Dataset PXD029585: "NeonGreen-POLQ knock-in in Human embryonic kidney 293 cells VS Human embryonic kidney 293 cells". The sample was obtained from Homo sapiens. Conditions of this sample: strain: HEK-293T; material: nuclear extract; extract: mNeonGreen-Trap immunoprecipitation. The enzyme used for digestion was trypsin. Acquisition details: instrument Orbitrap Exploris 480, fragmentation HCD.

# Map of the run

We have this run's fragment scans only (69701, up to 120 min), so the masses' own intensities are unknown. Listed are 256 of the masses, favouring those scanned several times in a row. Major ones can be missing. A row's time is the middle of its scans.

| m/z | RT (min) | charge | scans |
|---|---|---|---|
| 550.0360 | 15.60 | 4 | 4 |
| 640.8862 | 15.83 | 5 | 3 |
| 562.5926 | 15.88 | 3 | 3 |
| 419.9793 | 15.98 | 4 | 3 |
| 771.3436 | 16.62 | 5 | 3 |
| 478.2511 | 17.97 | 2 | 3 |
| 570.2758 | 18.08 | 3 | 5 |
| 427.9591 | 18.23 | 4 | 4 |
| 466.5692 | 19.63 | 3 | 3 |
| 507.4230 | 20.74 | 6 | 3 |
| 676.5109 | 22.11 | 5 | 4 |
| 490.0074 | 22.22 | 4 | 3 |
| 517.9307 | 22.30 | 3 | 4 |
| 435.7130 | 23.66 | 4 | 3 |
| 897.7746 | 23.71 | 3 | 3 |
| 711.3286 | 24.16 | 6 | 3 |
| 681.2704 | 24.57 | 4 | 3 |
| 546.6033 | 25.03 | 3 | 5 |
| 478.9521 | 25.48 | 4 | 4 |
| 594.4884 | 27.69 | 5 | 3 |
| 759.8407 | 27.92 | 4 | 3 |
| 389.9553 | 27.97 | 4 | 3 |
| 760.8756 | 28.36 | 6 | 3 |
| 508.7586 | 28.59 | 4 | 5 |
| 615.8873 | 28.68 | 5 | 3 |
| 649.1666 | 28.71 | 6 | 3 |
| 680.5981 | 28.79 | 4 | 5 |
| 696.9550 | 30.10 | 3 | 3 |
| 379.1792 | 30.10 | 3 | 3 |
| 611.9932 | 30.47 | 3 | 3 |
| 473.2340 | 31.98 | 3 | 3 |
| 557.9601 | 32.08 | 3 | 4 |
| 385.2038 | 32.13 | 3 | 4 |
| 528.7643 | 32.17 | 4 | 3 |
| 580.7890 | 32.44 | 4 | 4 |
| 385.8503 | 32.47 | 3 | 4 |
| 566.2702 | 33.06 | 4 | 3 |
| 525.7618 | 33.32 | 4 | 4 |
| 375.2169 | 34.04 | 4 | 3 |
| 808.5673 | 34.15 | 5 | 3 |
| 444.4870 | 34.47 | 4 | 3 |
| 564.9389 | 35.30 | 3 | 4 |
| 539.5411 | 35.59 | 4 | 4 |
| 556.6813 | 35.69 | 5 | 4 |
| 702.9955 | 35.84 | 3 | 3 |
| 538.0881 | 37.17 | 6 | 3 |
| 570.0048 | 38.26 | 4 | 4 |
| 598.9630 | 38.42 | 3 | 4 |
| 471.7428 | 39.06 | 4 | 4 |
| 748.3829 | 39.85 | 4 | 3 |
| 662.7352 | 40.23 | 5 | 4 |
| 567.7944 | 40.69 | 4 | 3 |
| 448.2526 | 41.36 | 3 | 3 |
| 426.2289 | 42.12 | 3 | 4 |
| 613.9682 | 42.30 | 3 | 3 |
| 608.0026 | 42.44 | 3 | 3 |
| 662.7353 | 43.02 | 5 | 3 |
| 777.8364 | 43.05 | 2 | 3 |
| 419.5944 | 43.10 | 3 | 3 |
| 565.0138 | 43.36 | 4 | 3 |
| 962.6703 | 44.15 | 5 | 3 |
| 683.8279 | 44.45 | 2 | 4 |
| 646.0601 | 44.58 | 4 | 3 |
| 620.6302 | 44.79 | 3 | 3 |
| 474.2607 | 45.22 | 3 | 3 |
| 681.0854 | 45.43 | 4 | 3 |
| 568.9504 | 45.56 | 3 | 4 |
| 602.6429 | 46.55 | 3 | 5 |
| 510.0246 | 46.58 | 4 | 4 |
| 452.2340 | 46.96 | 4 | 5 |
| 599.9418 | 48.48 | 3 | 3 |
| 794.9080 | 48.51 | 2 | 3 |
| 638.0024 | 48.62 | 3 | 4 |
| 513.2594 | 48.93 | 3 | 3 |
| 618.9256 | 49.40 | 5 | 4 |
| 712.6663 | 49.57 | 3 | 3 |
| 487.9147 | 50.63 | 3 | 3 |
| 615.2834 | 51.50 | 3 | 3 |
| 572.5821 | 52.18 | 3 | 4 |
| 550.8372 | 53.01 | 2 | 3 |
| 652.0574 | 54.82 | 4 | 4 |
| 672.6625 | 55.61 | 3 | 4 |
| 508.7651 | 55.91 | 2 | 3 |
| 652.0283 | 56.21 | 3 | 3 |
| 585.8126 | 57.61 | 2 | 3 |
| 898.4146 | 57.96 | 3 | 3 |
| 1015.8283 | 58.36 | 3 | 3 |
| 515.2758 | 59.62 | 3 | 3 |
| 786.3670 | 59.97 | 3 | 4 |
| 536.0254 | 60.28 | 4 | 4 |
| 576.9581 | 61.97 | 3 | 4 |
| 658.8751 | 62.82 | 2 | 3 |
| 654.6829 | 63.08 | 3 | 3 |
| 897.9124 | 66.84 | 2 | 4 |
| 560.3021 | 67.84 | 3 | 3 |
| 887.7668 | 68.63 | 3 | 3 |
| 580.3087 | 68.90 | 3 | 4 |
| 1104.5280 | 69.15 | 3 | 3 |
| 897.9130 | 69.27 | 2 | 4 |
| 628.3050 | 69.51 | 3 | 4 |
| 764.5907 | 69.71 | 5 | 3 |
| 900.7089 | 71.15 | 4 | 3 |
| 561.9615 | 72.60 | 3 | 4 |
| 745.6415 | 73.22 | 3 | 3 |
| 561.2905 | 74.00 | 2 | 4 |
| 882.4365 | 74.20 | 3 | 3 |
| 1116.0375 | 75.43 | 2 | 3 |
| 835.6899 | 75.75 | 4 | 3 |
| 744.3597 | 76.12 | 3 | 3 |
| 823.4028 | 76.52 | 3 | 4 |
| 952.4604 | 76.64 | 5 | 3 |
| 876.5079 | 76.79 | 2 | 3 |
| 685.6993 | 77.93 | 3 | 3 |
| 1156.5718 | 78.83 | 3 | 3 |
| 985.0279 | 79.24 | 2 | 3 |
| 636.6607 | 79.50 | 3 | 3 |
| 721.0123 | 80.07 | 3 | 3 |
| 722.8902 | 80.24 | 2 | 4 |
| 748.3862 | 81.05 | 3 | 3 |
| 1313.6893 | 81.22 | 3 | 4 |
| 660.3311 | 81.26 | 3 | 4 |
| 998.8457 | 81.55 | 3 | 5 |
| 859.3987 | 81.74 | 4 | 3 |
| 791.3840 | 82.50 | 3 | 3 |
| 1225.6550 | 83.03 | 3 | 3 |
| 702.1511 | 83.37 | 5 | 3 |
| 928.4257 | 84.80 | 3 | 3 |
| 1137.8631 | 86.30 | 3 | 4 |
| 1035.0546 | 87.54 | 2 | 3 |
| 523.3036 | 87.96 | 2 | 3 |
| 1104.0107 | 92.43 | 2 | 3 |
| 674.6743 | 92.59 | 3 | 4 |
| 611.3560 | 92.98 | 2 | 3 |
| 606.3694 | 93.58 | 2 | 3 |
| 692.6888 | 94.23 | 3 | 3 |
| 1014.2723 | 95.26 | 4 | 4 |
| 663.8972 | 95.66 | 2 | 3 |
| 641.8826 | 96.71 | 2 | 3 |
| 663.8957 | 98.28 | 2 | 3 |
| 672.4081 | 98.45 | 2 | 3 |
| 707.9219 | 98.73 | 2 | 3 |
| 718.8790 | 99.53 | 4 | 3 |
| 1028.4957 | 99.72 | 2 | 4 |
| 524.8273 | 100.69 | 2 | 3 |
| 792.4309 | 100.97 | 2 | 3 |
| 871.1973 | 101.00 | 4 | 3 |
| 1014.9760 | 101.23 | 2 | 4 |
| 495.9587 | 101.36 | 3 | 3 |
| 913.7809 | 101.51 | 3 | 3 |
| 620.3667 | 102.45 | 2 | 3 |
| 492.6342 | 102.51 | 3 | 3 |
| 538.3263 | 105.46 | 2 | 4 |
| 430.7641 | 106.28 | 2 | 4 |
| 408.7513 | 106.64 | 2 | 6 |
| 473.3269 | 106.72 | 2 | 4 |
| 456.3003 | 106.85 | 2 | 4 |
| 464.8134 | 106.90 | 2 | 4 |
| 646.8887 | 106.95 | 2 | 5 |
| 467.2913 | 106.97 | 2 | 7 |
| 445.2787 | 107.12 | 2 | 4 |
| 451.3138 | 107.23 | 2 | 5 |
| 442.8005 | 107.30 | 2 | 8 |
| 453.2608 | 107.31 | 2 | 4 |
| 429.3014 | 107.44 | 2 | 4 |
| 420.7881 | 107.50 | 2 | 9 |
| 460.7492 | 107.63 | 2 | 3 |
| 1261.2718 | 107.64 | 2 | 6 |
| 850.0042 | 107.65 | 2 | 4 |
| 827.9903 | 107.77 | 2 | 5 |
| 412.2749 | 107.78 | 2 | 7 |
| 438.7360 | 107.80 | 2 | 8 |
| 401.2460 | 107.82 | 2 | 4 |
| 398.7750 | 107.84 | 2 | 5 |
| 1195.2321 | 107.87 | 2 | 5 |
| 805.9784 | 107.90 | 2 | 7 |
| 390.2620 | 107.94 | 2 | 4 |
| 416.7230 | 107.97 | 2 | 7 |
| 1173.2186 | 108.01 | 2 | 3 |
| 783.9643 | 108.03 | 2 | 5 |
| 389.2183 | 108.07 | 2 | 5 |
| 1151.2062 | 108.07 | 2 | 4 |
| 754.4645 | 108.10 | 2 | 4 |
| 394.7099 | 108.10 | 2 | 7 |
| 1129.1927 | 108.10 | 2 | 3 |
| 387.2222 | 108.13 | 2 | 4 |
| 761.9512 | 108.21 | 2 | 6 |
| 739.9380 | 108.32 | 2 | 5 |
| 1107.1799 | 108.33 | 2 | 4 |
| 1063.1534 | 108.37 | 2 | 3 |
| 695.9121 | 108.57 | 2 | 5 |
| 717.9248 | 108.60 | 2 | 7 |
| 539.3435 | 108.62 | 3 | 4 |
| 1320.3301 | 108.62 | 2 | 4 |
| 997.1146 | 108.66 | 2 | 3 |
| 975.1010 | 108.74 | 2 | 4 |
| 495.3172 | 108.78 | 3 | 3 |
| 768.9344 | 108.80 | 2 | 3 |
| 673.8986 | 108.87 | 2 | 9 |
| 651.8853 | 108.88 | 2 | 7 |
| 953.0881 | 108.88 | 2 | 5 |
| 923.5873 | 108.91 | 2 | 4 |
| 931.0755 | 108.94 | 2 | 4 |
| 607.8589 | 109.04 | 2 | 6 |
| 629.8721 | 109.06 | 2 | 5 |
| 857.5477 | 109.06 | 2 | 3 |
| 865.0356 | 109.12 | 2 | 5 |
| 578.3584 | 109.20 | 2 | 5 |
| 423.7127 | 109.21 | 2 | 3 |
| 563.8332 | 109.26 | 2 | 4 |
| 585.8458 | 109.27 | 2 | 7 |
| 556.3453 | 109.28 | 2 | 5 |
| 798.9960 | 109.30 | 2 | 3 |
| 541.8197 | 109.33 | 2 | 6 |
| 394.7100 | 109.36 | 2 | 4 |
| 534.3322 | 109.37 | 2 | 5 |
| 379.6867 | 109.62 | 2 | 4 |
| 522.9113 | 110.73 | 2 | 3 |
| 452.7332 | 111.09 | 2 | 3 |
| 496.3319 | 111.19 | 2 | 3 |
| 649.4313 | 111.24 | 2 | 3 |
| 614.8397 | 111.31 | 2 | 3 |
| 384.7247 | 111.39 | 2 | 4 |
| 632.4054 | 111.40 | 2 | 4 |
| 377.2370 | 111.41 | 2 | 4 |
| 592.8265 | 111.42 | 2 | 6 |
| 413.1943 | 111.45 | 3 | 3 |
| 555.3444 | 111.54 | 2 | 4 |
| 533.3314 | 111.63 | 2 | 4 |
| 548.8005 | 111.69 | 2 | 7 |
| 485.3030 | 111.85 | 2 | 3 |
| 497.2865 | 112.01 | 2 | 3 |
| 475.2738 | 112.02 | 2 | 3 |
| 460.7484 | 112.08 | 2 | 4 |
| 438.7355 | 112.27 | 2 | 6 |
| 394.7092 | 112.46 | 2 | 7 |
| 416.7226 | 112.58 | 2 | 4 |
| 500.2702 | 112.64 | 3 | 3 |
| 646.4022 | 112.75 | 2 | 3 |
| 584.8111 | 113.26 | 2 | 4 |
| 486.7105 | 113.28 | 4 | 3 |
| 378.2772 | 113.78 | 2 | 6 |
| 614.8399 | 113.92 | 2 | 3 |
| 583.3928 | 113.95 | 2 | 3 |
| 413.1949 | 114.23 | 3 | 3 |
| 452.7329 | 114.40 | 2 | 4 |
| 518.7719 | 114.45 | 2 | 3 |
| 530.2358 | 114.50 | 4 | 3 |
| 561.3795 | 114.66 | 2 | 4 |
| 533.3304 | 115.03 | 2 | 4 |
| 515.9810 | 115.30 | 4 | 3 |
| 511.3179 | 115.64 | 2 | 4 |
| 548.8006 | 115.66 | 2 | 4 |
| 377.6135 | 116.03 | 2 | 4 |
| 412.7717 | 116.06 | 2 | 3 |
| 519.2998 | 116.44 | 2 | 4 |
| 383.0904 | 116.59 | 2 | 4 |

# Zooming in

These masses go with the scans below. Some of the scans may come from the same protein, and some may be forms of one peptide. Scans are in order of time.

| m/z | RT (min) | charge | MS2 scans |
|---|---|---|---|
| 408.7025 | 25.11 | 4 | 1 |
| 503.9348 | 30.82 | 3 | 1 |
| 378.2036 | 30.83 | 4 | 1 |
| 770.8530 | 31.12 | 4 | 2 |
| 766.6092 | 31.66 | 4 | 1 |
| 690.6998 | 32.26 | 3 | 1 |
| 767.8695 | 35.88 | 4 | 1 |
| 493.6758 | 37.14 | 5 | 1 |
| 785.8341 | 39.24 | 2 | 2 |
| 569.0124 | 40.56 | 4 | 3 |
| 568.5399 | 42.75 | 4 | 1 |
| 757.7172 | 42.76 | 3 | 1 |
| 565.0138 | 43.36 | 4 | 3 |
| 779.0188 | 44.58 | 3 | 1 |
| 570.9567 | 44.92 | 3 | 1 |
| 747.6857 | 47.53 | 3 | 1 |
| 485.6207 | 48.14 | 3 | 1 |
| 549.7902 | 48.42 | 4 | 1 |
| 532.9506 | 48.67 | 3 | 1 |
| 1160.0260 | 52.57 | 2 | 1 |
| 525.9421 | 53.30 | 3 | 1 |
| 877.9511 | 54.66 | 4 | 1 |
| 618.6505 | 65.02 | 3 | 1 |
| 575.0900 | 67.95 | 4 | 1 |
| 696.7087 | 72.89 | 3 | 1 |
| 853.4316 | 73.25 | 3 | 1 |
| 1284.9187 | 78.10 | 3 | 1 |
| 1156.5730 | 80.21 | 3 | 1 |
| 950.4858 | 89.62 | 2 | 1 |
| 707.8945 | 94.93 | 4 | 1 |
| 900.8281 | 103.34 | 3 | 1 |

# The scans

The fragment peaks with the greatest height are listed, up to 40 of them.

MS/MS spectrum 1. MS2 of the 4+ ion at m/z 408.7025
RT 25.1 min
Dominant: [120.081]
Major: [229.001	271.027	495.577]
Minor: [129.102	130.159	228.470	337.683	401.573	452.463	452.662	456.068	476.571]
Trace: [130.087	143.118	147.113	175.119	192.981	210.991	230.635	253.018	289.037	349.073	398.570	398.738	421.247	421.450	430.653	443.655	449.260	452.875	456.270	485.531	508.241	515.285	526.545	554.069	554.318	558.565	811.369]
Top hit: FGAARNPEDVDRER
Confidence: 90%
Could also be: -
Protein: Casein kinase I isoform epsilon (CSNK1E, P49674)
Marked peaks: 120.081 -> imm(F), 175.119 -> y(1), 230.635 -> y(3)++, 337.683 -> y(5)++, 476.571 -> y(12)+++, 495.577 -> y(13)+++, 508.241 -> y(8)++

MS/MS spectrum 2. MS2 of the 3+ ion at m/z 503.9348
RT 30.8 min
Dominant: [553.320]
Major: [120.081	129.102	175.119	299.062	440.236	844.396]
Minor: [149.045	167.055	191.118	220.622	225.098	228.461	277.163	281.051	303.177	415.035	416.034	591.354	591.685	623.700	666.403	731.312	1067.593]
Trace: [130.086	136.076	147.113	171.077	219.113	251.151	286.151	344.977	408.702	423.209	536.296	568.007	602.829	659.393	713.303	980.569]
Top hit: AFSHSSNLILHQR
Confidence: 99%
Could also be: -
Protein: Zinc finger protein with KRAB and SCAN domains 1 (ZKSCAN1, P17029)
Marked peaks: 120.081 -> imm(F), 175.119 -> y(1), 191.118 -> a(2), 219.113 -> b(2), 220.622 -> y(3)++, 225.098 -> internal-SH, 251.151 -> internal-LH, 277.163 -> y(4)++, 286.151 -> y(2)-NH3, 303.177 -> y(2), 423.209 -> y(3)-NH3, 440.236 -> y(3), 536.296 -> y(4)-NH3, 553.320 -> y(4), 602.829 -> y(10)++, 666.403 -> y(5), 713.303 -> b(7)-H2O, 731.312 -> b(7), 844.396 -> b(8), 980.569 -> y(8), 1067.593 -> y(9)

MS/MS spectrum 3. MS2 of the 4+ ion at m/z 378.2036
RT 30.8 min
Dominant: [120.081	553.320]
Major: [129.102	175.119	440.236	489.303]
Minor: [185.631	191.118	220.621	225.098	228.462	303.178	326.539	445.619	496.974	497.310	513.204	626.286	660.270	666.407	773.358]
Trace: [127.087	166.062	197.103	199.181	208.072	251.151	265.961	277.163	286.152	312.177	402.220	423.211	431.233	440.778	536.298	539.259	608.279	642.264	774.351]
The same neutral mass as scan 2, at another charge and at about the same time. Shared peaks include that scan's y(1), y(2), y(3), y(3)++, y(4), y(4)++ and y(5).
Top hit: AFSHSSNLILHQR
Confidence: 99%
Could also be: -
Protein: Zinc finger protein with KRAB and SCAN domains 1 (ZKSCAN1, P17029)
Marked peaks: 120.081 -> imm(F), 175.119 -> y(1), 191.118 -> a(2), 197.103 -> internal-SH-CO, 220.621 -> y(3)++, 225.098 -> internal-SH, 251.151 -> internal-LH, 277.163 -> y(4)++, 286.152 -> y(2)-NH3, 303.178 -> y(2), 402.220 -> y(10)+++, 423.211 -> y(3)-NH3, 431.233 -> y(11)+++, 440.236 -> y(3), 536.298 -> y(4)-NH3, 553.320 -> y(4), 666.407 -> y(5)

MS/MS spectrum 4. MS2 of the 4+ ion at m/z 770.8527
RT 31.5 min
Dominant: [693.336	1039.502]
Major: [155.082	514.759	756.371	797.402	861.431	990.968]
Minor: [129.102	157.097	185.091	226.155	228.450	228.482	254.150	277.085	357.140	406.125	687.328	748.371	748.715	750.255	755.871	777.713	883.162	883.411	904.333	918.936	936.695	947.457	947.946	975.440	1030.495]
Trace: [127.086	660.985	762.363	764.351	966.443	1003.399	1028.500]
Top hit: M(+15.99)EEESGAPGVPSGN(+0.98)GAPGPKGEGERPAQNEK
Confidence: 90%
Could also be: -
Protein: Heterogeneous nuclear ribonucleoprotein M (HNRNPM, P52272)
Marked peaks: 127.086 -> internal-PG-CO, 129.102 -> y(1)-H2O, 155.082 -> internal-PG, 157.097 -> internal-GV, 185.091 -> internal-PS, 226.155 -> internal-PK, 254.150 -> internal-PGV, 277.085 -> b(2), 357.140 -> internal-PSGN(+0.98), 406.125 -> b(3), 514.759 -> y(9)++, 660.985 -> y(20)+++, 693.336 -> y(21)+++, 750.255 -> b(7), 777.713 -> y(24)+++, 797.402 -> y(15)++, 861.431 -> y(17)++, 904.333 -> b(9), 918.936 -> y(18)++, 947.457 -> y(19)++, 990.968 -> y(20)++, 1003.399 -> b(10), 1028.500 -> y(9), 1030.495 -> y(21)-H2O++, 1039.502 -> y(21)++

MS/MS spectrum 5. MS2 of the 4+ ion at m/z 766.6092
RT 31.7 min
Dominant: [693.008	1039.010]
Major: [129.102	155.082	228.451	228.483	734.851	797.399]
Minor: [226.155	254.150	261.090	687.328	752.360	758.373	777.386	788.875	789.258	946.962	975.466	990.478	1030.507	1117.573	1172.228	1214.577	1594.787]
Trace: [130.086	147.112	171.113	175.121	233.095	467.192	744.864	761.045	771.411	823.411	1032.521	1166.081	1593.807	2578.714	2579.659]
Top hit: MEEESGAPGVPSGNGAPGPKGEGERPAQNEK
Confidence: 90%
Could also be: -
Protein: Heterogeneous nuclear ribonucleoprotein M (HNRNPM, P52272)
Marked peaks: 129.102 -> y(1)-H2O, 130.086 -> y(1)-NH3, 147.112 -> y(1), 155.082 -> internal-PG, 226.155 -> internal-PK, 233.095 -> a(2), 254.150 -> internal-PGV, 261.090 -> b(2), 693.008 -> y(21)+++, 777.386 -> y(24)+++, 797.399 -> y(15)++, 946.962 -> y(19)++, 990.478 -> y(20)++, 1039.010 -> y(21)++, 1214.577 -> y(11), 1593.807 -> y(15)

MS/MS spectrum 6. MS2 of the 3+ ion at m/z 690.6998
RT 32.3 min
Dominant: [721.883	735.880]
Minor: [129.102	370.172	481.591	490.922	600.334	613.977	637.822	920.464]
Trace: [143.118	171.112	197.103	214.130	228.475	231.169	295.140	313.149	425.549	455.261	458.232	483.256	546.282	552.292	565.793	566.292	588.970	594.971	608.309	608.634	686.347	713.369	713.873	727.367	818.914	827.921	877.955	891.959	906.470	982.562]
Top hit: GRPPRTPSGSHSGPVPSQGLV
Confidence: 90%
Could also be: -
Protein: Probable ATP-dependent RNA helicase DDX49 (DDX49, Q9Y6V7)
Marked peaks: 197.103 -> b(2)-NH3, 214.130 -> b(2), 231.169 -> y(2), 295.140 -> internal-PSQ-H2O, 313.149 -> internal-PSQ, 370.172 -> internal-PSQG, 483.256 -> internal-PSQGL, 565.793 -> b(11)++, 566.292 -> internal-PVPSQG, 600.334 -> y(6), 637.822 -> b(13)++, 686.347 -> b(14)++, 727.367 -> b(15)-NH3++, 735.880 -> b(15)++, 818.914 -> b(17)-H2O++, 827.921 -> b(17)++, 891.959 -> b(18)++, 920.464 -> b(19)++

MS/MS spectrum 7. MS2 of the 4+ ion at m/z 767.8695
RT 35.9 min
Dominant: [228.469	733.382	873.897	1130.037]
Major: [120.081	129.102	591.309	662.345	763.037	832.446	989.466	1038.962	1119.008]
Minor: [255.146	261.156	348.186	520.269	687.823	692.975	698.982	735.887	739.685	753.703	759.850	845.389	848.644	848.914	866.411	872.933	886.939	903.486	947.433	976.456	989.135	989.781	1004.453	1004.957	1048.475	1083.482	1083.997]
Top hit: APQK(+14.02)HGGGGGGGSGPSAGSGGGGFGGSAAVAAATASGGK
Confidence: 30%
Could also be: -
Protein: Polycomb protein SUZ12 (SUZ12, Q15022), if the peptide is right
Marked peaks: 120.081 -> imm(F), 129.102 -> y(1)-H2O, 261.156 -> y(3), 348.186 -> y(4), 520.269 -> y(6), 591.309 -> y(7), 662.345 -> y(8), 687.823 -> b(17)++, 698.982 -> b(27)+++, 733.382 -> y(9), 759.850 -> b(19)++, 832.446 -> y(10), 845.389 -> b(22)++, 873.897 -> b(23)++, 903.486 -> y(11), 947.433 -> b(24)++, 1004.453 -> b(26)++, 1004.957 -> b(26)++ iso1, 1038.962 -> b(27)-H2O++, 1083.482 -> b(28)++, 1119.008 -> b(29)++

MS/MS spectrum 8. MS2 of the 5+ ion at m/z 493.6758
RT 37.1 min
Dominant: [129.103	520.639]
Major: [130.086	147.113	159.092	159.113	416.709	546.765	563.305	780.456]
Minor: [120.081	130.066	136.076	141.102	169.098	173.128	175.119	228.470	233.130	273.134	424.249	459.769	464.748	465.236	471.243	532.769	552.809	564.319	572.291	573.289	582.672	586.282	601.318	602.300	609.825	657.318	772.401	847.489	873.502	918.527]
Top hit: no peptide assigned

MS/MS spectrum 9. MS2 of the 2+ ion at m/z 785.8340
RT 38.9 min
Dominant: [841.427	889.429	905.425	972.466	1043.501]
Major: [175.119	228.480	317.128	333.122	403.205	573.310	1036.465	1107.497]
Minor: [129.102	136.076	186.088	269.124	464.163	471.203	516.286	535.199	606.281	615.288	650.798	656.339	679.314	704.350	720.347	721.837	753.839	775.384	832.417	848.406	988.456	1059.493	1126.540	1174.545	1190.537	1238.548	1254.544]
Top hit: M(+15.99)GQMAM(+15.99)GGAMGINNR
Confidence: 45%
Could also be: MGQM(+15.99)AM(+15.99)GGAMGINNR - 30%; M(+15.99)GQMAMGGAM(+15.99)GINNR - 15%; MGQM(+15.99)AMGGAM(+15.99)GINNR - 10%
Protein: Non-POU domain-containing octamer-binding protein (NONO, Q15233)
Marked peaks for the first candidate: 175.119 -> y(1), 186.088 -> internal-GQ, 269.124 -> b(3)-CH4SO, 317.128 -> internal-GQM, 333.122 -> b(3), 403.205 -> y(3), 464.163 -> b(4), 471.203 -> b(5)-CH4SO, 516.286 -> y(4), 535.199 -> b(5), 573.310 -> y(5), 704.350 -> y(6), 775.384 -> y(7), 832.417 -> y(8), 889.429 -> y(9), 972.466 -> y(10)-CH4SO, 1036.465 -> y(10), 1043.501 -> y(11)-CH4SO, 1107.497 -> y(11), 1174.545 -> y(12)-CH4SO, 1238.548 -> y(12)

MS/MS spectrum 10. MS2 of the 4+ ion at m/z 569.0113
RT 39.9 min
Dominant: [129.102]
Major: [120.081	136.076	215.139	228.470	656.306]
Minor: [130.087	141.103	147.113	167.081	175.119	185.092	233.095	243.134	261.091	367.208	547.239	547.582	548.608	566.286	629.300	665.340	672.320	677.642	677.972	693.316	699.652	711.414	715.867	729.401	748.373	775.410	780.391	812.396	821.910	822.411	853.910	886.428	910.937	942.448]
Top hit: LEM(+15.99)EMEAARHEHQVMLM(+15.99)R
Confidence: 35%
Could also be: LEM(+15.99)EMEAARHEHQVM(+15.99)LMR - 25%; LEMEM(+15.99)EAARHEHQVMLM(+15.99)R - 20%; LEMEM(+15.99)EAARHEHQVM(+15.99)LMR - 15%
Protein: Non-POU domain-containing octamer-binding protein (NONO, Q15233)
Marked peaks for the first candidate: 175.119 -> y(1), 215.139 -> a(2), 243.134 -> b(2), 566.286 -> y(4), 665.340 -> y(5), 677.642 -> y(16)+++, 677.972 -> y(16)+++ iso1, 780.391 -> y(13)-CH4SO++, 812.396 -> y(13)++, 942.448 -> y(15)++

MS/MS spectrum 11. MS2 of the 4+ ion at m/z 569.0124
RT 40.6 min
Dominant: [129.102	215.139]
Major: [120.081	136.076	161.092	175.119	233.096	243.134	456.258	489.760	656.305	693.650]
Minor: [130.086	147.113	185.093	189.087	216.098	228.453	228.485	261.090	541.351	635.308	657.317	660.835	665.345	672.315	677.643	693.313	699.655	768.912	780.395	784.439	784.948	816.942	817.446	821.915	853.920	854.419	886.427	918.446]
Top hit: LEMEM(+15.99)EAARHEHQVM(+15.99)LMR
Confidence: 20%
Could also be: LEM(+15.99)EMEAARHEHQVM(+15.99)LMR - 15%; LEMEM(+15.99)EAARHEHQVMLM(+15.99)R - 10%; LEM(+15.99)EMEAARHEHQVMLM(+15.99)R - 5%
Protein: Non-POU domain-containing octamer-binding protein (NONO, Q15233), if the peptide is right
Marked peaks for the first candidate: 175.119 -> y(1), 215.139 -> a(2), 243.134 -> b(2), 665.345 -> y(5), 677.643 -> y(16)+++

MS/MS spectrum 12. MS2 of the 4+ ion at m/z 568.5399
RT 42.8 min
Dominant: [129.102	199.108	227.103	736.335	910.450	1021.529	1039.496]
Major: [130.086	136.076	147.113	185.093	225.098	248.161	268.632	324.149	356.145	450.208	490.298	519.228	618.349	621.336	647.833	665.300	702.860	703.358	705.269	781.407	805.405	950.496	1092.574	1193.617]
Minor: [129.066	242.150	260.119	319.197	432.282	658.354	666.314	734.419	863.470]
Top hit: HSPAGSQALQTTAASELMSQKK
Confidence: 99%
Could also be: -
Protein: NF-X1-type zinc finger protein NFXL1 (NFXL1, Q6ZNB6)
Marked peaks: 129.066 -> internal-AG, 129.102 -> y(1)-H2O, 130.086 -> y(1)-NH3, 147.113 -> y(1), 185.093 -> internal-SP, 225.098 -> b(2), 242.150 -> internal-LQ, 260.119 -> b(6)-H2O++, 324.149 -> b(7)-H2O++, 450.208 -> b(5), 490.298 -> y(4), 519.228 -> b(6)-H2O, 621.336 -> y(5), 647.833 -> y(12)++, 665.300 -> b(7), 702.860 -> y(13)-H2O++, 703.358 -> y(13)-NH3++, 734.419 -> y(6), 736.335 -> b(8), 863.470 -> y(7), 950.496 -> y(8), 1021.529 -> y(9), 1092.574 -> y(10), 1193.617 -> y(11)

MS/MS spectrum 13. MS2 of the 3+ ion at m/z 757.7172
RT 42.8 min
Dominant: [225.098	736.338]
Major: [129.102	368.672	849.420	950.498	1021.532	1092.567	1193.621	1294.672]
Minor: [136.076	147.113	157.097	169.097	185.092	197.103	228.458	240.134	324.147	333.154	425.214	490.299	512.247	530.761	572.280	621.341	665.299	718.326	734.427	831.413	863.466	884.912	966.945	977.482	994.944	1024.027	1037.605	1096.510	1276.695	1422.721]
Same neutral mass as scan 12, in a different charge state and at about the same time. Recurring here: that scan's y(4), y(5), y(6), y(7), y(8), y(9), y(10) and y(11).
Top hit: HSPAGSQALQTTAASELMSQKK
Confidence: 99%
Could also be: -
Protein: NF-X1-type zinc finger protein NFXL1 (NFXL1, Q6ZNB6)
Marked peaks: 129.102 -> y(1)-H2O, 147.113 -> y(1), 157.097 -> internal-SP-CO, 169.097 -> internal-PA, 185.092 -> internal-SP, 197.103 -> a(2), 225.098 -> b(2), 324.147 -> b(7)-H2O++, 333.154 -> b(7)++, 368.672 -> b(8)++, 425.214 -> b(9)++, 490.299 -> y(4), 512.247 -> internal-PAGSQA, 530.761 -> b(11)-H2O++, 621.341 -> y(5), 665.299 -> b(7), 718.326 -> b(8)-H2O, 734.427 -> y(6), 736.338 -> b(8), 831.413 -> b(9)-H2O, 849.420 -> b(9), 863.466 -> y(7), 950.498 -> y(8), 977.482 -> b(10), 1021.532 -> y(9), 1024.027 -> y(20)++, 1092.567 -> y(10), 1193.621 -> y(11), 1294.672 -> y(12), 1422.721 -> y(13)

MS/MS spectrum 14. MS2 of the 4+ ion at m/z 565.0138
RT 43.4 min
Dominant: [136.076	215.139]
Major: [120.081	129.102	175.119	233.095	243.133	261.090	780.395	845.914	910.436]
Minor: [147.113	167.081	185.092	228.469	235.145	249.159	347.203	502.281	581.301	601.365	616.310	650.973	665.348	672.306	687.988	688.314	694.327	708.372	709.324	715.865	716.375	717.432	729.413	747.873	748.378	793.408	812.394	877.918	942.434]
Top hit: LEMEMEAARHEHQVM(+15.99)LMR
Confidence: 55%
Could also be: LEMEMEAARHEHQVMLM(+15.99)R - 35%
Protein: Non-POU domain-containing octamer-binding protein (NONO, Q15233)
Marked peaks for the first candidate: 175.119 -> y(1), 215.139 -> a(2), 243.133 -> b(2), 502.281 -> y(4)-CH4SO, 665.348 -> y(5), 672.306 -> y(16)+++, 747.873 -> y(12)++, 748.378 -> y(12)++ iso1, 780.395 -> y(13)-CH4SO++, 793.408 -> y(6), 812.394 -> y(13)++, 845.914 -> y(14)-CH4SO++, 877.918 -> y(14)++, 910.436 -> y(15)-CH4SO++, 942.434 -> y(15)++

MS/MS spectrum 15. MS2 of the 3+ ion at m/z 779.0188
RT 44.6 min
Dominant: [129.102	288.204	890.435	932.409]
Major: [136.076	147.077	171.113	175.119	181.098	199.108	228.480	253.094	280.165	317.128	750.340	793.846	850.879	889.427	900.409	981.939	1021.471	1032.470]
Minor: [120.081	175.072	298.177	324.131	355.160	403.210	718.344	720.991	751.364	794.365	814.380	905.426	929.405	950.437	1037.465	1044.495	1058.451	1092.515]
Top hit: SSPTVYNSPTDKEDYM(+15.99)TDLR
Confidence: 99%
Could also be: -
Protein: Transmembrane protein 209 (TMEM209, Q96SK2)
Marked peaks: 136.076 -> imm(Y), 147.077 -> a(2), 171.113 -> internal-PT-CO, 175.072 -> b(2), 175.119 -> y(1), 181.098 -> internal-PT-H2O, 199.108 -> internal-PT, 280.165 -> internal-PTV-H2O, 288.204 -> y(2), 298.177 -> internal-PTV, 355.160 -> b(4)-H2O, 718.344 -> y(12)-CH4SO++, 750.340 -> y(12)++, 793.846 -> y(13)++, 814.380 -> y(6), 850.879 -> y(14)++, 900.409 -> y(15)-CH4SO++, 929.405 -> y(7), 932.409 -> y(15)++, 981.939 -> y(16)++, 1032.470 -> y(17)++, 1058.451 -> y(8)

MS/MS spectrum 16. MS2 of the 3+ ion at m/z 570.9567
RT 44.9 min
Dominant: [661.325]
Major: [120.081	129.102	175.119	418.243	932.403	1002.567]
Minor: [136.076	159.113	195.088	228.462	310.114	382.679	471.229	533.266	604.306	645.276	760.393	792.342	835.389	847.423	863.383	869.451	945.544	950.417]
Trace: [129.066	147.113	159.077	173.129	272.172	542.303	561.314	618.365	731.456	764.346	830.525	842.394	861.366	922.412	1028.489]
Top hit: RDAQVIADMEAQVHK
Confidence: 90%
Could also be: -
Protein: Centrosomal protein of 112 kDa (CEP112, Q8N8E3)
Marked peaks: 129.102 -> y(1)-H2O, 147.113 -> y(1), 471.229 -> b(4), 869.451 -> b(8), 1028.489 -> y(9)
Likely interfering peptide: AGGGRDMFASVGADGSVR (3+, m/z 570.60): 129.066 -> b(2), 175.119 -> y(1), 418.243 -> y(4), 533.266 -> y(5), 604.306 -> y(6), 645.276 -> b(7), 661.325 -> y(7), 760.393 -> y(8), 792.342 -> b(8), 847.423 -> y(9), 863.383 -> b(9), 950.417 -> b(10)

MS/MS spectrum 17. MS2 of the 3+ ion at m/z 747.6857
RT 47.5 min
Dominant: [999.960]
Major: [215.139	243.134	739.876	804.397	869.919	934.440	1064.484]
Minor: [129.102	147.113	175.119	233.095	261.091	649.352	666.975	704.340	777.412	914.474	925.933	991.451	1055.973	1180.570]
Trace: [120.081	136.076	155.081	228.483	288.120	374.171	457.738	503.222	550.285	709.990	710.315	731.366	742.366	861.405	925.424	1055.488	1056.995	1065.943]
Top hit: LEMEMEAARHEHQVMLMR
Confidence: 99%
Could also be: -
Protein: Non-POU domain-containing octamer-binding protein (NONO, Q15233)
Marked peaks: 175.119 -> y(1), 215.139 -> a(2), 233.095 -> internal-EM-CO, 243.134 -> b(2), 261.091 -> internal-EM, 374.171 -> b(3), 457.738 -> y(7)++, 503.222 -> b(4), 550.285 -> y(4), 649.352 -> y(5), 666.975 -> y(16)+++, 709.990 -> y(17)+++, 731.366 -> y(12)-NH3++, 739.876 -> y(12)++, 777.412 -> y(6), 804.397 -> y(13)++, 861.405 -> y(14)-NH3++, 869.919 -> y(14)++, 914.474 -> y(7), 925.933 -> y(15)-NH3++, 934.440 -> y(15)++, 991.451 -> y(16)-NH3++, 999.960 -> y(16)++, 1055.973 -> y(17)-NH3++, 1064.484 -> y(17)++, 1180.570 -> y(9)

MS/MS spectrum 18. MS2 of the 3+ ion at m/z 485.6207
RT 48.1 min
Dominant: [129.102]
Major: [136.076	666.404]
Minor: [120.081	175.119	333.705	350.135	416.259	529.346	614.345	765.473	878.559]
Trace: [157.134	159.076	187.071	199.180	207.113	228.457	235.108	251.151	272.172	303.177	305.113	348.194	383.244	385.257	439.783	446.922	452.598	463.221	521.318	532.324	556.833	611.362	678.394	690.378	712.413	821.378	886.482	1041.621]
Top hit: VKDAYLVHLIQR
Confidence: 99%
Could also be: -
Protein: Probable ATP-dependent RNA helicase DDX49 (DDX49, Q9Y6V7)
Marked peaks: 136.076 -> imm(Y), 159.076 -> internal-DA-CO, 175.119 -> y(1), 187.071 -> internal-DA, 207.113 -> internal-AY-CO, 235.108 -> internal-AY, 251.151 -> internal-HL, 303.177 -> y(2), 333.705 -> y(5)++, 348.194 -> internal-AYL, 350.135 -> internal-DAY, 383.244 -> y(6)++, 416.259 -> y(3), 439.783 -> y(7)++, 452.598 -> y(11)+++, 463.221 -> internal-DAYL, 521.318 -> y(8)++, 529.346 -> y(4), 556.833 -> y(9)++, 614.345 -> y(10)++, 666.404 -> y(5), 678.394 -> y(11)++, 690.378 -> b(6), 765.473 -> y(6), 878.559 -> y(7), 1041.621 -> y(8)

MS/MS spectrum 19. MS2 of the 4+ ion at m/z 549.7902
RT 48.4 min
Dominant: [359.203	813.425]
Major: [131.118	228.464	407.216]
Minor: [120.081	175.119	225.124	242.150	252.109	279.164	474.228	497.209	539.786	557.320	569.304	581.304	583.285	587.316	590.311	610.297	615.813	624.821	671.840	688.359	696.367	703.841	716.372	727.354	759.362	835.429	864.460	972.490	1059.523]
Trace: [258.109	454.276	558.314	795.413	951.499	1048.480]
Top hit: QEVSRIPASQTSVPFDHLGK
Confidence: 90%
Could also be: -
Protein: Casein kinase I isoform epsilon (CSNK1E, P49674)
Marked peaks: 120.081 -> imm(F), 258.109 -> b(2), 407.216 -> y(7)++, 454.276 -> y(4), 539.786 -> b(10)-H2O++, 569.304 -> y(5), 583.285 -> b(5)-NH3, 590.311 -> b(11)-H2O++, 610.297 -> internal-PFDHL, 696.367 -> b(6)-NH3, 716.372 -> y(6), 795.413 -> y(7)-H2O, 813.425 -> y(7), 864.460 -> b(8)-NH3

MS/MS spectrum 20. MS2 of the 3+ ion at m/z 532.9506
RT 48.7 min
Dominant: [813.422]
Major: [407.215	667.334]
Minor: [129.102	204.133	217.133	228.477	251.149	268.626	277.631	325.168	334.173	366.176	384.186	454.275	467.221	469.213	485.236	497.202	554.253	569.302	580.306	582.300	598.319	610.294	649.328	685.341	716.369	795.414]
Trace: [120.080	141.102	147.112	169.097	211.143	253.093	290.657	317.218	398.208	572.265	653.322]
Compared with scan 19, this peptide measures about 599.30 Da lighter. Recurring here: that scan's y(4), y(5), y(6), y(7) and y(7)++.
Top hit: IPASQTSVPFDHLGK
Confidence: 99%
Could also be: -
Protein: Casein kinase I isoform epsilon (CSNK1E, P49674)
Marked peaks: 120.080 -> imm(F), 129.102 -> y(1)-H2O, 141.102 -> internal-PA-CO, 147.112 -> y(1), 169.097 -> internal-PA, 204.133 -> y(2), 211.143 -> b(2), 251.149 -> internal-HL, 253.093 -> internal-DH, 317.218 -> y(3), 366.176 -> internal-DHL, 384.186 -> internal-PASQ, 398.208 -> y(7)-H2O++, 407.215 -> y(7)++, 454.275 -> y(4), 485.236 -> internal-PASQT, 569.302 -> y(5), 572.265 -> internal-PASQTS, 580.306 -> b(6)-H2O, 598.319 -> b(6), 610.294 -> internal-PFDHL, 649.328 -> y(12)-H2O++, 667.334 -> b(7)-H2O, 716.369 -> y(6), 795.414 -> y(7)-H2O, 813.422 -> y(7)

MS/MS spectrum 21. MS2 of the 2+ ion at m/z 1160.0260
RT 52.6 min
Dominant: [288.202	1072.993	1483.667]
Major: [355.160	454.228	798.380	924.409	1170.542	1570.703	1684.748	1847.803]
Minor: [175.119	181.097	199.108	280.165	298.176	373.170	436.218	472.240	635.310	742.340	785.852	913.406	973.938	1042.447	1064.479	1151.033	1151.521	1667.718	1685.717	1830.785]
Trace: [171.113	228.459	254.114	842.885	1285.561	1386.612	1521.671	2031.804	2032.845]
Against scan 15, this peptide measures about 16.00 Da lighter. The peaks in common include scan 15's y(1) and y(2). Moved by the same mass, divided by the ion's charge: that scan's y(6) to 798.380, y(7) to 913.406, y(8) to 1042.447, y(12)++ to 742.340, y(13)++ to 785.852.
Top hit: SSPTVYNSPTDKEDYMTDLR
Confidence: 99%
Could also be: -
Protein: Transmembrane protein 209 (TMEM209, Q96SK2)
Marked peaks: 171.113 -> internal-PT-CO, 175.119 -> y(1), 181.097 -> internal-PT-H2O, 199.108 -> internal-PT, 254.114 -> b(3)-H2O, 280.165 -> internal-PTV-H2O, 288.202 -> y(2), 298.176 -> internal-PTV, 355.160 -> b(4)-H2O, 373.170 -> b(4), 454.228 -> b(5)-H2O, 472.240 -> b(5), 635.310 -> b(6), 742.340 -> y(12)++, 785.852 -> y(13)++, 798.380 -> y(6), 913.406 -> y(7), 924.409 -> y(15)++, 973.938 -> y(16)++, 1042.447 -> y(8), 1064.479 -> y(18)-NH3++, 1072.993 -> y(18)++, 1151.033 -> precursor-H2O++, 1151.521 -> precursor-NH3++, 1170.542 -> y(9), 1285.561 -> y(10), 1386.612 -> y(11), 1483.667 -> y(12), 1521.671 -> b(14), 1570.703 -> y(13), 1667.718 -> b(15)-NH3, 1684.748 -> b(15), 1830.785 -> y(15)-NH3, 1847.803 -> y(15)

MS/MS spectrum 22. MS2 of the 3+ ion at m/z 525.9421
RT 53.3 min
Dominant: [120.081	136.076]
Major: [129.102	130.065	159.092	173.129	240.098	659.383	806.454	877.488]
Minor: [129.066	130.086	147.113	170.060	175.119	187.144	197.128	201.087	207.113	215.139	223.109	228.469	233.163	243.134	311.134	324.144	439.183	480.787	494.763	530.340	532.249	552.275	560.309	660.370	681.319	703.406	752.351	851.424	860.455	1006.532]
Top hit: QQAELEAFENRLK
Confidence: 99%
Could also be: -
Protein: NF-X1-type zinc finger protein NFXL1 (NFXL1, Q6ZNB6)
Marked peaks: 120.081 -> imm(F), 129.102 -> y(1)-H2O, 130.086 -> y(1)-NH3, 147.113 -> y(1), 201.087 -> internal-AE, 215.139 -> internal-EL-CO, 240.098 -> b(2)-NH3, 243.134 -> internal-EL, 311.134 -> b(3)-NH3, 494.763 -> y(8)-H2O++, 530.340 -> y(4), 552.275 -> b(5)-H2O, 560.309 -> y(9)++, 659.383 -> y(5), 681.319 -> b(6)-H2O, 752.351 -> b(7)-H2O, 806.454 -> y(6), 860.455 -> y(7)-NH3, 877.488 -> y(7), 1006.532 -> y(8)

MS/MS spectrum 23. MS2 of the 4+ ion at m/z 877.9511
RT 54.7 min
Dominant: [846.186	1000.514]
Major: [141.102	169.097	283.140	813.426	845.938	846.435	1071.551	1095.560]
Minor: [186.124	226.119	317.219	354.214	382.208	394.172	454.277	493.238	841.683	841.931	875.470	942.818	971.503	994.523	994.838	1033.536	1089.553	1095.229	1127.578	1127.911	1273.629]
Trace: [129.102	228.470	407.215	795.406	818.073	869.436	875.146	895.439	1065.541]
Compared with scan 19, this peptide measures about 1312.64 Da heavier. The peaks in common include that scan's y(4), y(7) and y(7)++.
Top hit: GAPANVSSSDLTGRQEVSRIPASQTSVPFDHLGK
Confidence: 90%
Could also be: -
Protein: Casein kinase I isoform epsilon (CSNK1E, P49674)
Marked peaks: 129.102 -> y(1)-H2O, 141.102 -> internal-AP-CO, 169.097 -> internal-AP, 186.124 -> y(2)-H2O, 226.119 -> b(3), 283.140 -> internal-PAN, 317.219 -> y(3), 382.208 -> internal-PANV, 394.172 -> b(5)-NH3, 407.215 -> y(7)++, 454.277 -> y(4), 493.238 -> b(6)-NH3, 813.426 -> y(7), 845.938 -> y(32)++++, 846.186 -> y(32)++++ iso1, 846.435 -> y(32)++++ iso2, 875.146 -> y(24)+++, 971.503 -> y(27)+++, 1000.514 -> y(28)+++, 1033.536 -> y(29)+++, 1071.551 -> y(30)+++, 1095.229 -> y(31)+++, 1095.560 -> y(31)+++ iso1, 1127.578 -> y(32)+++, 1127.911 -> y(32)+++ iso1

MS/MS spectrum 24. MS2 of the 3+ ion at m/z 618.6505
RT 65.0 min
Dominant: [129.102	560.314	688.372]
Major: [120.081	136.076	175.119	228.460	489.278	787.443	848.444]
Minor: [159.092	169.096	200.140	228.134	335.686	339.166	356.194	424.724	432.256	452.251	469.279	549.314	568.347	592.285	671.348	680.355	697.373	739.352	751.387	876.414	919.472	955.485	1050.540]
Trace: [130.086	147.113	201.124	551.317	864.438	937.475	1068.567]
Top hit: KDWYDVKAPAMFNIR
Confidence: 90%
Could also be: -
Protein: Small ribosomal subunit protein eS1 (RPS3A, P61247)
Marked peaks: 120.081 -> imm(F), 136.076 -> imm(Y), 159.092 -> imm(W), 175.119 -> y(1), 424.724 -> y(7)++, 549.314 -> y(4), 680.355 -> y(5), 751.387 -> y(6), 848.444 -> y(7), 919.472 -> y(8)

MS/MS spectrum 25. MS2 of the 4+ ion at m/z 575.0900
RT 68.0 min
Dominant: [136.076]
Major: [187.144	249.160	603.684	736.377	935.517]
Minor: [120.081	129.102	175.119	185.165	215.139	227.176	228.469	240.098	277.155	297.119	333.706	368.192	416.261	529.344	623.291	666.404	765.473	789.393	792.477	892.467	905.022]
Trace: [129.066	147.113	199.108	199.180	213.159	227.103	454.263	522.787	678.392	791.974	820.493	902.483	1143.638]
Compared with scan 18, this peptide measures about 842.49 Da heavier. The peaks in common include scan 18's y(1), y(3), y(4), y(5), y(5)++, y(6) and y(11)++.
Top hit: YLLVPEKVKDAYLVHLIQR
Confidence: 99%
Could also be: -
Protein: Probable ATP-dependent RNA helicase DDX49 (DDX49, Q9Y6V7)
Marked peaks: 136.076 -> imm(Y), 175.119 -> y(1), 185.165 -> internal-LV-CO, 199.108 -> internal-PE-CO, 199.180 -> internal-LL-CO, 213.159 -> internal-LV, 227.103 -> internal-PE, 227.176 -> internal-LL, 249.160 -> a(2), 277.155 -> b(2), 333.706 -> y(5)++, 416.261 -> y(3), 454.263 -> internal-VPEK, 529.344 -> y(4), 603.684 -> y(15)+++, 666.404 -> y(5), 678.392 -> y(11)++, 765.473 -> y(6), 791.974 -> y(13)++, 792.477 -> y(13)++ iso1, 905.022 -> y(15)++

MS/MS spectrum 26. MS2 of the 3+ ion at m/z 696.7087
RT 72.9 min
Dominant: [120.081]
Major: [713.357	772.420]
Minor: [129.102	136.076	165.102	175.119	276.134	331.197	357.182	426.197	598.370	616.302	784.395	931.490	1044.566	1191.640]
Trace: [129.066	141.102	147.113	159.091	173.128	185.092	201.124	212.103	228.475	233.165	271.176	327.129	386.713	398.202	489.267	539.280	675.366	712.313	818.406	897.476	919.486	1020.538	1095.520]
Top hit: NSDLKPYIIFIAPPSQER
Confidence: 90%
Could also be: -
Protein: Protein PALS1 (PALS1, Q8N3R9)
Marked peaks: 120.081 -> imm(F), 136.076 -> imm(Y), 175.119 -> y(1), 185.092 -> internal-PS, 357.182 -> y(6)++, 616.302 -> y(5), 713.357 -> y(6), 784.395 -> y(7), 818.406 -> b(7), 897.476 -> y(8), 931.490 -> b(8), 1044.566 -> b(9), 1191.640 -> b(10)
Likely interfering peptide: FQYCVAVGAQTFPSVSAPSK (3+, m/z 696.35): 147.113 -> y(1), 276.134 -> b(2), 331.197 -> y(3), 489.267 -> y(5), 675.366 -> y(7), 712.313 -> b(6), 772.420 -> y(8), 919.486 -> y(9), 1020.538 -> y(10)

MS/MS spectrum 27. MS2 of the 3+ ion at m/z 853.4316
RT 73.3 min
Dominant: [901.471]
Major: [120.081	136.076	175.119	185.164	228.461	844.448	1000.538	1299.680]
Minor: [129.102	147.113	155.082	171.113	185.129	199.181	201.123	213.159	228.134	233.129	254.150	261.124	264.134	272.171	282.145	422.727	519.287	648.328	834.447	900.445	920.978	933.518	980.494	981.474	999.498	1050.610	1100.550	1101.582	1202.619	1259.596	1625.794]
Top hit: LASFS(+27.99)PSPPSPYPTTVGPVESSGLR
Confidence: 30%
Could also be: LASFSPS(+27.99)PPSPYPTTVGPVESSGLR - 30%; LAS(+27.99)FSPSPPSPYPTTVGPVESSGLR - 25%
Protein: Transmembrane protein 209 (TMEM209, Q96SK2)
Marked peaks for the first candidate: 120.081 -> imm(F), 136.076 -> imm(Y), 155.082 -> internal-GP, 171.113 -> internal-GL, 175.119 -> y(1), 185.129 -> b(2), 201.123 -> internal-TV, 233.129 -> internal-PY-CO, 254.150 -> b(3)-H2O, 261.124 -> internal-PY, 264.134 -> internal-PSP-H2O, 282.145 -> internal-PSP, 422.727 -> y(8)++, 519.287 -> y(5), 648.328 -> y(6), 844.448 -> y(8), 901.471 -> y(9), 920.978 -> y(18)++, 981.474 -> b(10)-H2O, 1000.538 -> y(10), 1101.582 -> y(11), 1202.619 -> y(12), 1259.596 -> b(12), 1299.680 -> y(13)

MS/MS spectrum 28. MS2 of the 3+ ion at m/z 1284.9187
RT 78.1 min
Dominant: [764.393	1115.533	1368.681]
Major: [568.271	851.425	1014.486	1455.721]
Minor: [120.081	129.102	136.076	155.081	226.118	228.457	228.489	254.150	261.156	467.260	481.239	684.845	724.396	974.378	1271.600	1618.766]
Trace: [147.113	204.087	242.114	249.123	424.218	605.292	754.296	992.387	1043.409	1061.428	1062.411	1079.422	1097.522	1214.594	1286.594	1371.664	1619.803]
Top hit: FTTSCMTGYSPQLQGLSSGGSGSYSPGVTYSPVSGYNK
Confidence: 90%
Could also be: -
Protein: Transmembrane protein 209 (TMEM209, Q96SK2)
Marked peaks: 120.081 -> imm(F), 129.102 -> y(1)-H2O, 136.076 -> imm(Y), 147.113 -> y(1), 155.081 -> internal-PG, 226.118 -> internal-PQ, 242.114 -> internal-SPG, 249.123 -> b(2), 254.150 -> internal-PGV, 261.156 -> y(2), 424.218 -> y(3), 467.260 -> internal-PQLQ, 481.239 -> y(4), 568.271 -> y(5), 605.292 -> internal-PGVTYS, 684.845 -> y(13)++, 754.296 -> b(7)-H2O, 764.393 -> y(7), 851.425 -> y(8), 974.378 -> b(9)-H2O, 992.387 -> b(9), 1014.486 -> y(9), 1079.422 -> b(10), 1097.522 -> y(10)-H2O, 1115.533 -> y(10), 1214.594 -> y(11), 1368.681 -> y(13), 1455.721 -> y(14), 1618.766 -> y(15)

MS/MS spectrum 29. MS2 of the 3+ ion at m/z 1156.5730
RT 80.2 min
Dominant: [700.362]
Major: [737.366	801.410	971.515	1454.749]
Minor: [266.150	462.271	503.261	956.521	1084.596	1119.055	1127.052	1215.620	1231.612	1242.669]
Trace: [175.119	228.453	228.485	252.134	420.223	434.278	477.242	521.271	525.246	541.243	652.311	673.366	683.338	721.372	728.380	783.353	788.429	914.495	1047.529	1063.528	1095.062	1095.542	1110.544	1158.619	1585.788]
Top hit: GAM(+15.99)PPAPVPAGTPAPPGPATMMPDGTLGLTPPTTER
Confidence: 75%
Could also be: GAMPPAPVPAGTPAPPGPATM(+15.99)MPDGTLGLTPPTTER - 15%
Protein: Non-POU domain-containing octamer-binding protein (NONO, Q15233)
Marked peaks for the first candidate: 175.119 -> y(1), 252.134 -> internal-PPG, 266.150 -> internal-PPA, 420.223 -> internal-PAPPG, 462.271 -> internal-PPAPV, 477.242 -> b(6)-CH4SO, 521.271 -> internal-PPGPAT, 541.243 -> b(6), 673.366 -> b(8)-CH4SO, 683.338 -> y(6)-NH3, 700.362 -> y(6), 737.366 -> b(8), 801.410 -> y(7), 914.495 -> y(8), 971.515 -> y(9), 1063.528 -> b(12), 1084.596 -> y(10), 1110.544 -> y(22)-NH3++, 1119.055 -> y(22)++, 1231.612 -> b(14), 1242.669 -> y(12), 1454.749 -> y(14), 1585.788 -> y(15)

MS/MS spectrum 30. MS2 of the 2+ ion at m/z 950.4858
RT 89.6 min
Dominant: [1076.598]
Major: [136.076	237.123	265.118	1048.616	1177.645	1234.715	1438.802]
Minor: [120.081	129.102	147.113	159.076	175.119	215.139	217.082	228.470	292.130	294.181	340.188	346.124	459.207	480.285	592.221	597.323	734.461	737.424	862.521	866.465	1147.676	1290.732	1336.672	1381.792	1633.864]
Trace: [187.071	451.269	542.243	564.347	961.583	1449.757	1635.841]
Top hit: TYTDELTPIESAVSVFK
Confidence: 99%
Could also be: -
Protein: NADH dehydrogenase [ubiquinone] iron-sulfur protein 3, mitochondrial (NDUFS3, O75489)
Marked peaks: 120.081 -> imm(F), 129.102 -> y(1)-H2O, 136.076 -> imm(Y), 147.113 -> y(1), 159.076 -> internal-SA, 215.139 -> internal-LT, 217.082 -> internal-TD, 237.123 -> a(2), 265.118 -> b(2), 294.181 -> y(2), 340.188 -> internal-PIE, 346.124 -> internal-TDE, 459.207 -> internal-TDEL, 480.285 -> y(4), 592.221 -> b(5)-H2O, 597.323 -> internal-PIESAV, 737.424 -> y(7), 866.465 -> y(8), 1076.598 -> y(10), 1177.645 -> y(11), 1290.732 -> y(12), 1635.841 -> y(15)

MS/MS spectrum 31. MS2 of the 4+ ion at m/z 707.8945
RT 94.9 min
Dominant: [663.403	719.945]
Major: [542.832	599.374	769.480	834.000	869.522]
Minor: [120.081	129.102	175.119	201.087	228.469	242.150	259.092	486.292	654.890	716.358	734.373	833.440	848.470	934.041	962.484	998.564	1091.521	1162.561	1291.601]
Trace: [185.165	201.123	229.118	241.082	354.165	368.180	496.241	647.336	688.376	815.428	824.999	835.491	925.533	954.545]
Top hit: KLEEFSVEEAEVLQILTQVNVVRR
Confidence: 99%
Could also be: -
Protein: Probable ATP-dependent RNA helicase DDX49 (DDX49, Q9Y6V7)
Marked peaks: 120.081 -> imm(F), 175.119 -> y(1), 201.087 -> internal-EA, 201.123 -> internal-VE-CO, 229.118 -> internal-VE, 241.082 -> internal-EE-H2O, 242.150 -> internal-LQ, 259.092 -> internal-EE, 486.292 -> y(8)++, 542.832 -> y(9)++, 599.374 -> y(10)++, 647.336 -> b(5), 654.890 -> y(11)-NH3++, 663.403 -> y(11)++, 716.358 -> b(6)-H2O, 719.945 -> y(12)++, 734.373 -> b(6), 769.480 -> y(13)++, 815.428 -> b(7)-H2O, 824.999 -> y(14)-H2O++, 833.440 -> b(7), 834.000 -> y(14)++, 869.522 -> y(15)++, 925.533 -> y(16)-NH3++, 934.041 -> y(16)++, 954.545 -> y(8)-NH3, 962.484 -> b(8), 998.564 -> y(17)++, 1091.521 -> b(9), 1162.561 -> b(10), 1291.601 -> b(11)

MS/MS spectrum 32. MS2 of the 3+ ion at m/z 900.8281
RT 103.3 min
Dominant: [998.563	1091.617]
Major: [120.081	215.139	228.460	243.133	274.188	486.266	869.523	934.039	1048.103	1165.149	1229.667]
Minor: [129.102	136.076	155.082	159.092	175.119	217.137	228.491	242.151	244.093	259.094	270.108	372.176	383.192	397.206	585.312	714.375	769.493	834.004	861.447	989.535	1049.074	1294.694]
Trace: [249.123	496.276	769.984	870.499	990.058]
Compared with scan 31, this peptide measures about 128.09 Da lighter. Shared peaks include scan 31's y(1), y(13)++, y(14)++, y(15)++, y(16)++ and y(17)++.
Top hit: LEEFSVEEAEVLQILTQVNVVRR
Confidence: 90%
Could also be: -
Protein: Probable ATP-dependent RNA helicase DDX49 (DDX49, Q9Y6V7)
Marked peaks: 120.081 -> imm(F), 175.119 -> y(1), 215.139 -> a(2), 242.151 -> internal-LQ, 243.133 -> b(2), 259.094 -> internal-EE, 372.176 -> b(3), 769.493 -> y(13)++, 834.004 -> y(14)++, 869.523 -> y(15)++, 934.039 -> y(16)++, 990.058 -> y(17)-NH3++, 998.563 -> y(17)++, 1048.103 -> y(18)++, 1091.617 -> y(19)++, 1165.149 -> y(20)++, 1229.667 -> y(21)++

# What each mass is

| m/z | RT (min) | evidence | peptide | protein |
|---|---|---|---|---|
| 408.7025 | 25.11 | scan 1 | FGAARNPEDVDRER | CSNK1E |
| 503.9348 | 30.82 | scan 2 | AFSHSSNLILHQR | ZKSCAN1 |
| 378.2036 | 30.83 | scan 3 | AFSHSSNLILHQR | ZKSCAN1 |
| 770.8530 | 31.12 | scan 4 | M(+15.99)EEESGAPGVPSGN(+0.98)GAPGPKGEGERPAQNEK | HNRNPM |
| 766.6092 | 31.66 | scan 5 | MEEESGAPGVPSGNGAPGPKGEGERPAQNEK | HNRNPM |
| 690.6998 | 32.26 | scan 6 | GRPPRTPSGSHSGPVPSQGLV | DDX49 |
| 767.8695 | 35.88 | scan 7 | APQK(+14.02)HGGGGGGGSGPSAGSGGGGFGGSAAVAAATASGGK (only a guess) | SUZ12, if the peptide is right |
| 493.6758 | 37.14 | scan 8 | unlabelled | - |
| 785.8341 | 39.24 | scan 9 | M(+15.99)GQMAM(+15.99)GGAMGINNR (site uncertain) | NONO |
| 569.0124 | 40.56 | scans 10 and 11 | LEM(+15.99)EMEAARHEHQVMLM(+15.99)R (site uncertain) | NONO |
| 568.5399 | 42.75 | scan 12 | HSPAGSQALQTTAASELMSQKK | NFXL1 |
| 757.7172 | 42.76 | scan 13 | HSPAGSQALQTTAASELMSQKK | NFXL1 |
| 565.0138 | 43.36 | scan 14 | LEMEMEAARHEHQVM(+15.99)LMR (site uncertain) | NONO |
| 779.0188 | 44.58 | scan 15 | SSPTVYNSPTDKEDYM(+15.99)TDLR | TMEM209 |
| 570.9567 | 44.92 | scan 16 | RDAQVIADMEAQVHK | CEP112 |
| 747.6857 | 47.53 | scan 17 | LEMEMEAARHEHQVMLMR | NONO |
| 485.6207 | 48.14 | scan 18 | VKDAYLVHLIQR | DDX49 |
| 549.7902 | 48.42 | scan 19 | QEVSRIPASQTSVPFDHLGK | CSNK1E |
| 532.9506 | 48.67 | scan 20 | IPASQTSVPFDHLGK | CSNK1E |
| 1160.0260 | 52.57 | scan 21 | SSPTVYNSPTDKEDYMTDLR | TMEM209 |
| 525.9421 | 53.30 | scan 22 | QQAELEAFENRLK | NFXL1 |
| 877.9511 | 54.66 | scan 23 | GAPANVSSSDLTGRQEVSRIPASQTSVPFDHLGK | CSNK1E |
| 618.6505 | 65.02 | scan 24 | KDWYDVKAPAMFNIR | RPS3A |
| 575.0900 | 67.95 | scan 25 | YLLVPEKVKDAYLVHLIQR | DDX49 |
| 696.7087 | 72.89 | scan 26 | NSDLKPYIIFIAPPSQER | PALS1 |
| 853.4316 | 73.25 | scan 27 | LASFS(+27.99)PSPPSPYPTTVGPVESSGLR (site uncertain) | TMEM209 |
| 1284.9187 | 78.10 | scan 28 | FTTSCMTGYSPQLQGLSSGGSGSYSPGVTYSPVSGYNK | TMEM209 |
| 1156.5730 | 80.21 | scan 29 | GAM(+15.99)PPAPVPAGTPAPPGPATMMPDGTLGLTPPTTER (site uncertain) | NONO |
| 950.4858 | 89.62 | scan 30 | TYTDELTPIESAVSVFK | NDUFS3 |
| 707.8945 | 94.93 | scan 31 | KLEEFSVEEAEVLQILTQVNVVRR | DDX49 |
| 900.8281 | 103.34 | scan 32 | LEEFSVEEAEVLQILTQVNVVRR | DDX49 |

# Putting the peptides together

- Scans 1, 19, 20 and 23: 4 peptides of Casein kinase I isoform epsilon (CSNK1E, P49674). These scans cover residues 295-308 and 383-416 of its 416 residues.
- Scans 6, 18, 25, 31 and 32: 5 peptides of Probable ATP-dependent RNA helicase DDX49 (DDX49, Q9Y6V7). These scans cover residues 223-241, 370-393 and 463-483 of its 483 residues.
- Scans 9, 10, 14, 17 and 29: 3 peptides of Non-POU domain-containing octamer-binding protein (NONO, Q15233). These scans cover residues 296-313 and 384-434 of its 471 residues. Scan 11 may belong here too.
- Scans 12, 13 and 22: 2 peptides of NF-X1-type zinc finger protein NFXL1 (NFXL1, Q6ZNB6). These scans cover residues 64-85 and 853-865 of its 911 residues.
- Scans 15, 21, 27 and 28: 3 peptides of Transmembrane protein 209 (TMEM209, Q96SK2). These scans cover residues 154-216 and 221-240 of its 561 residues.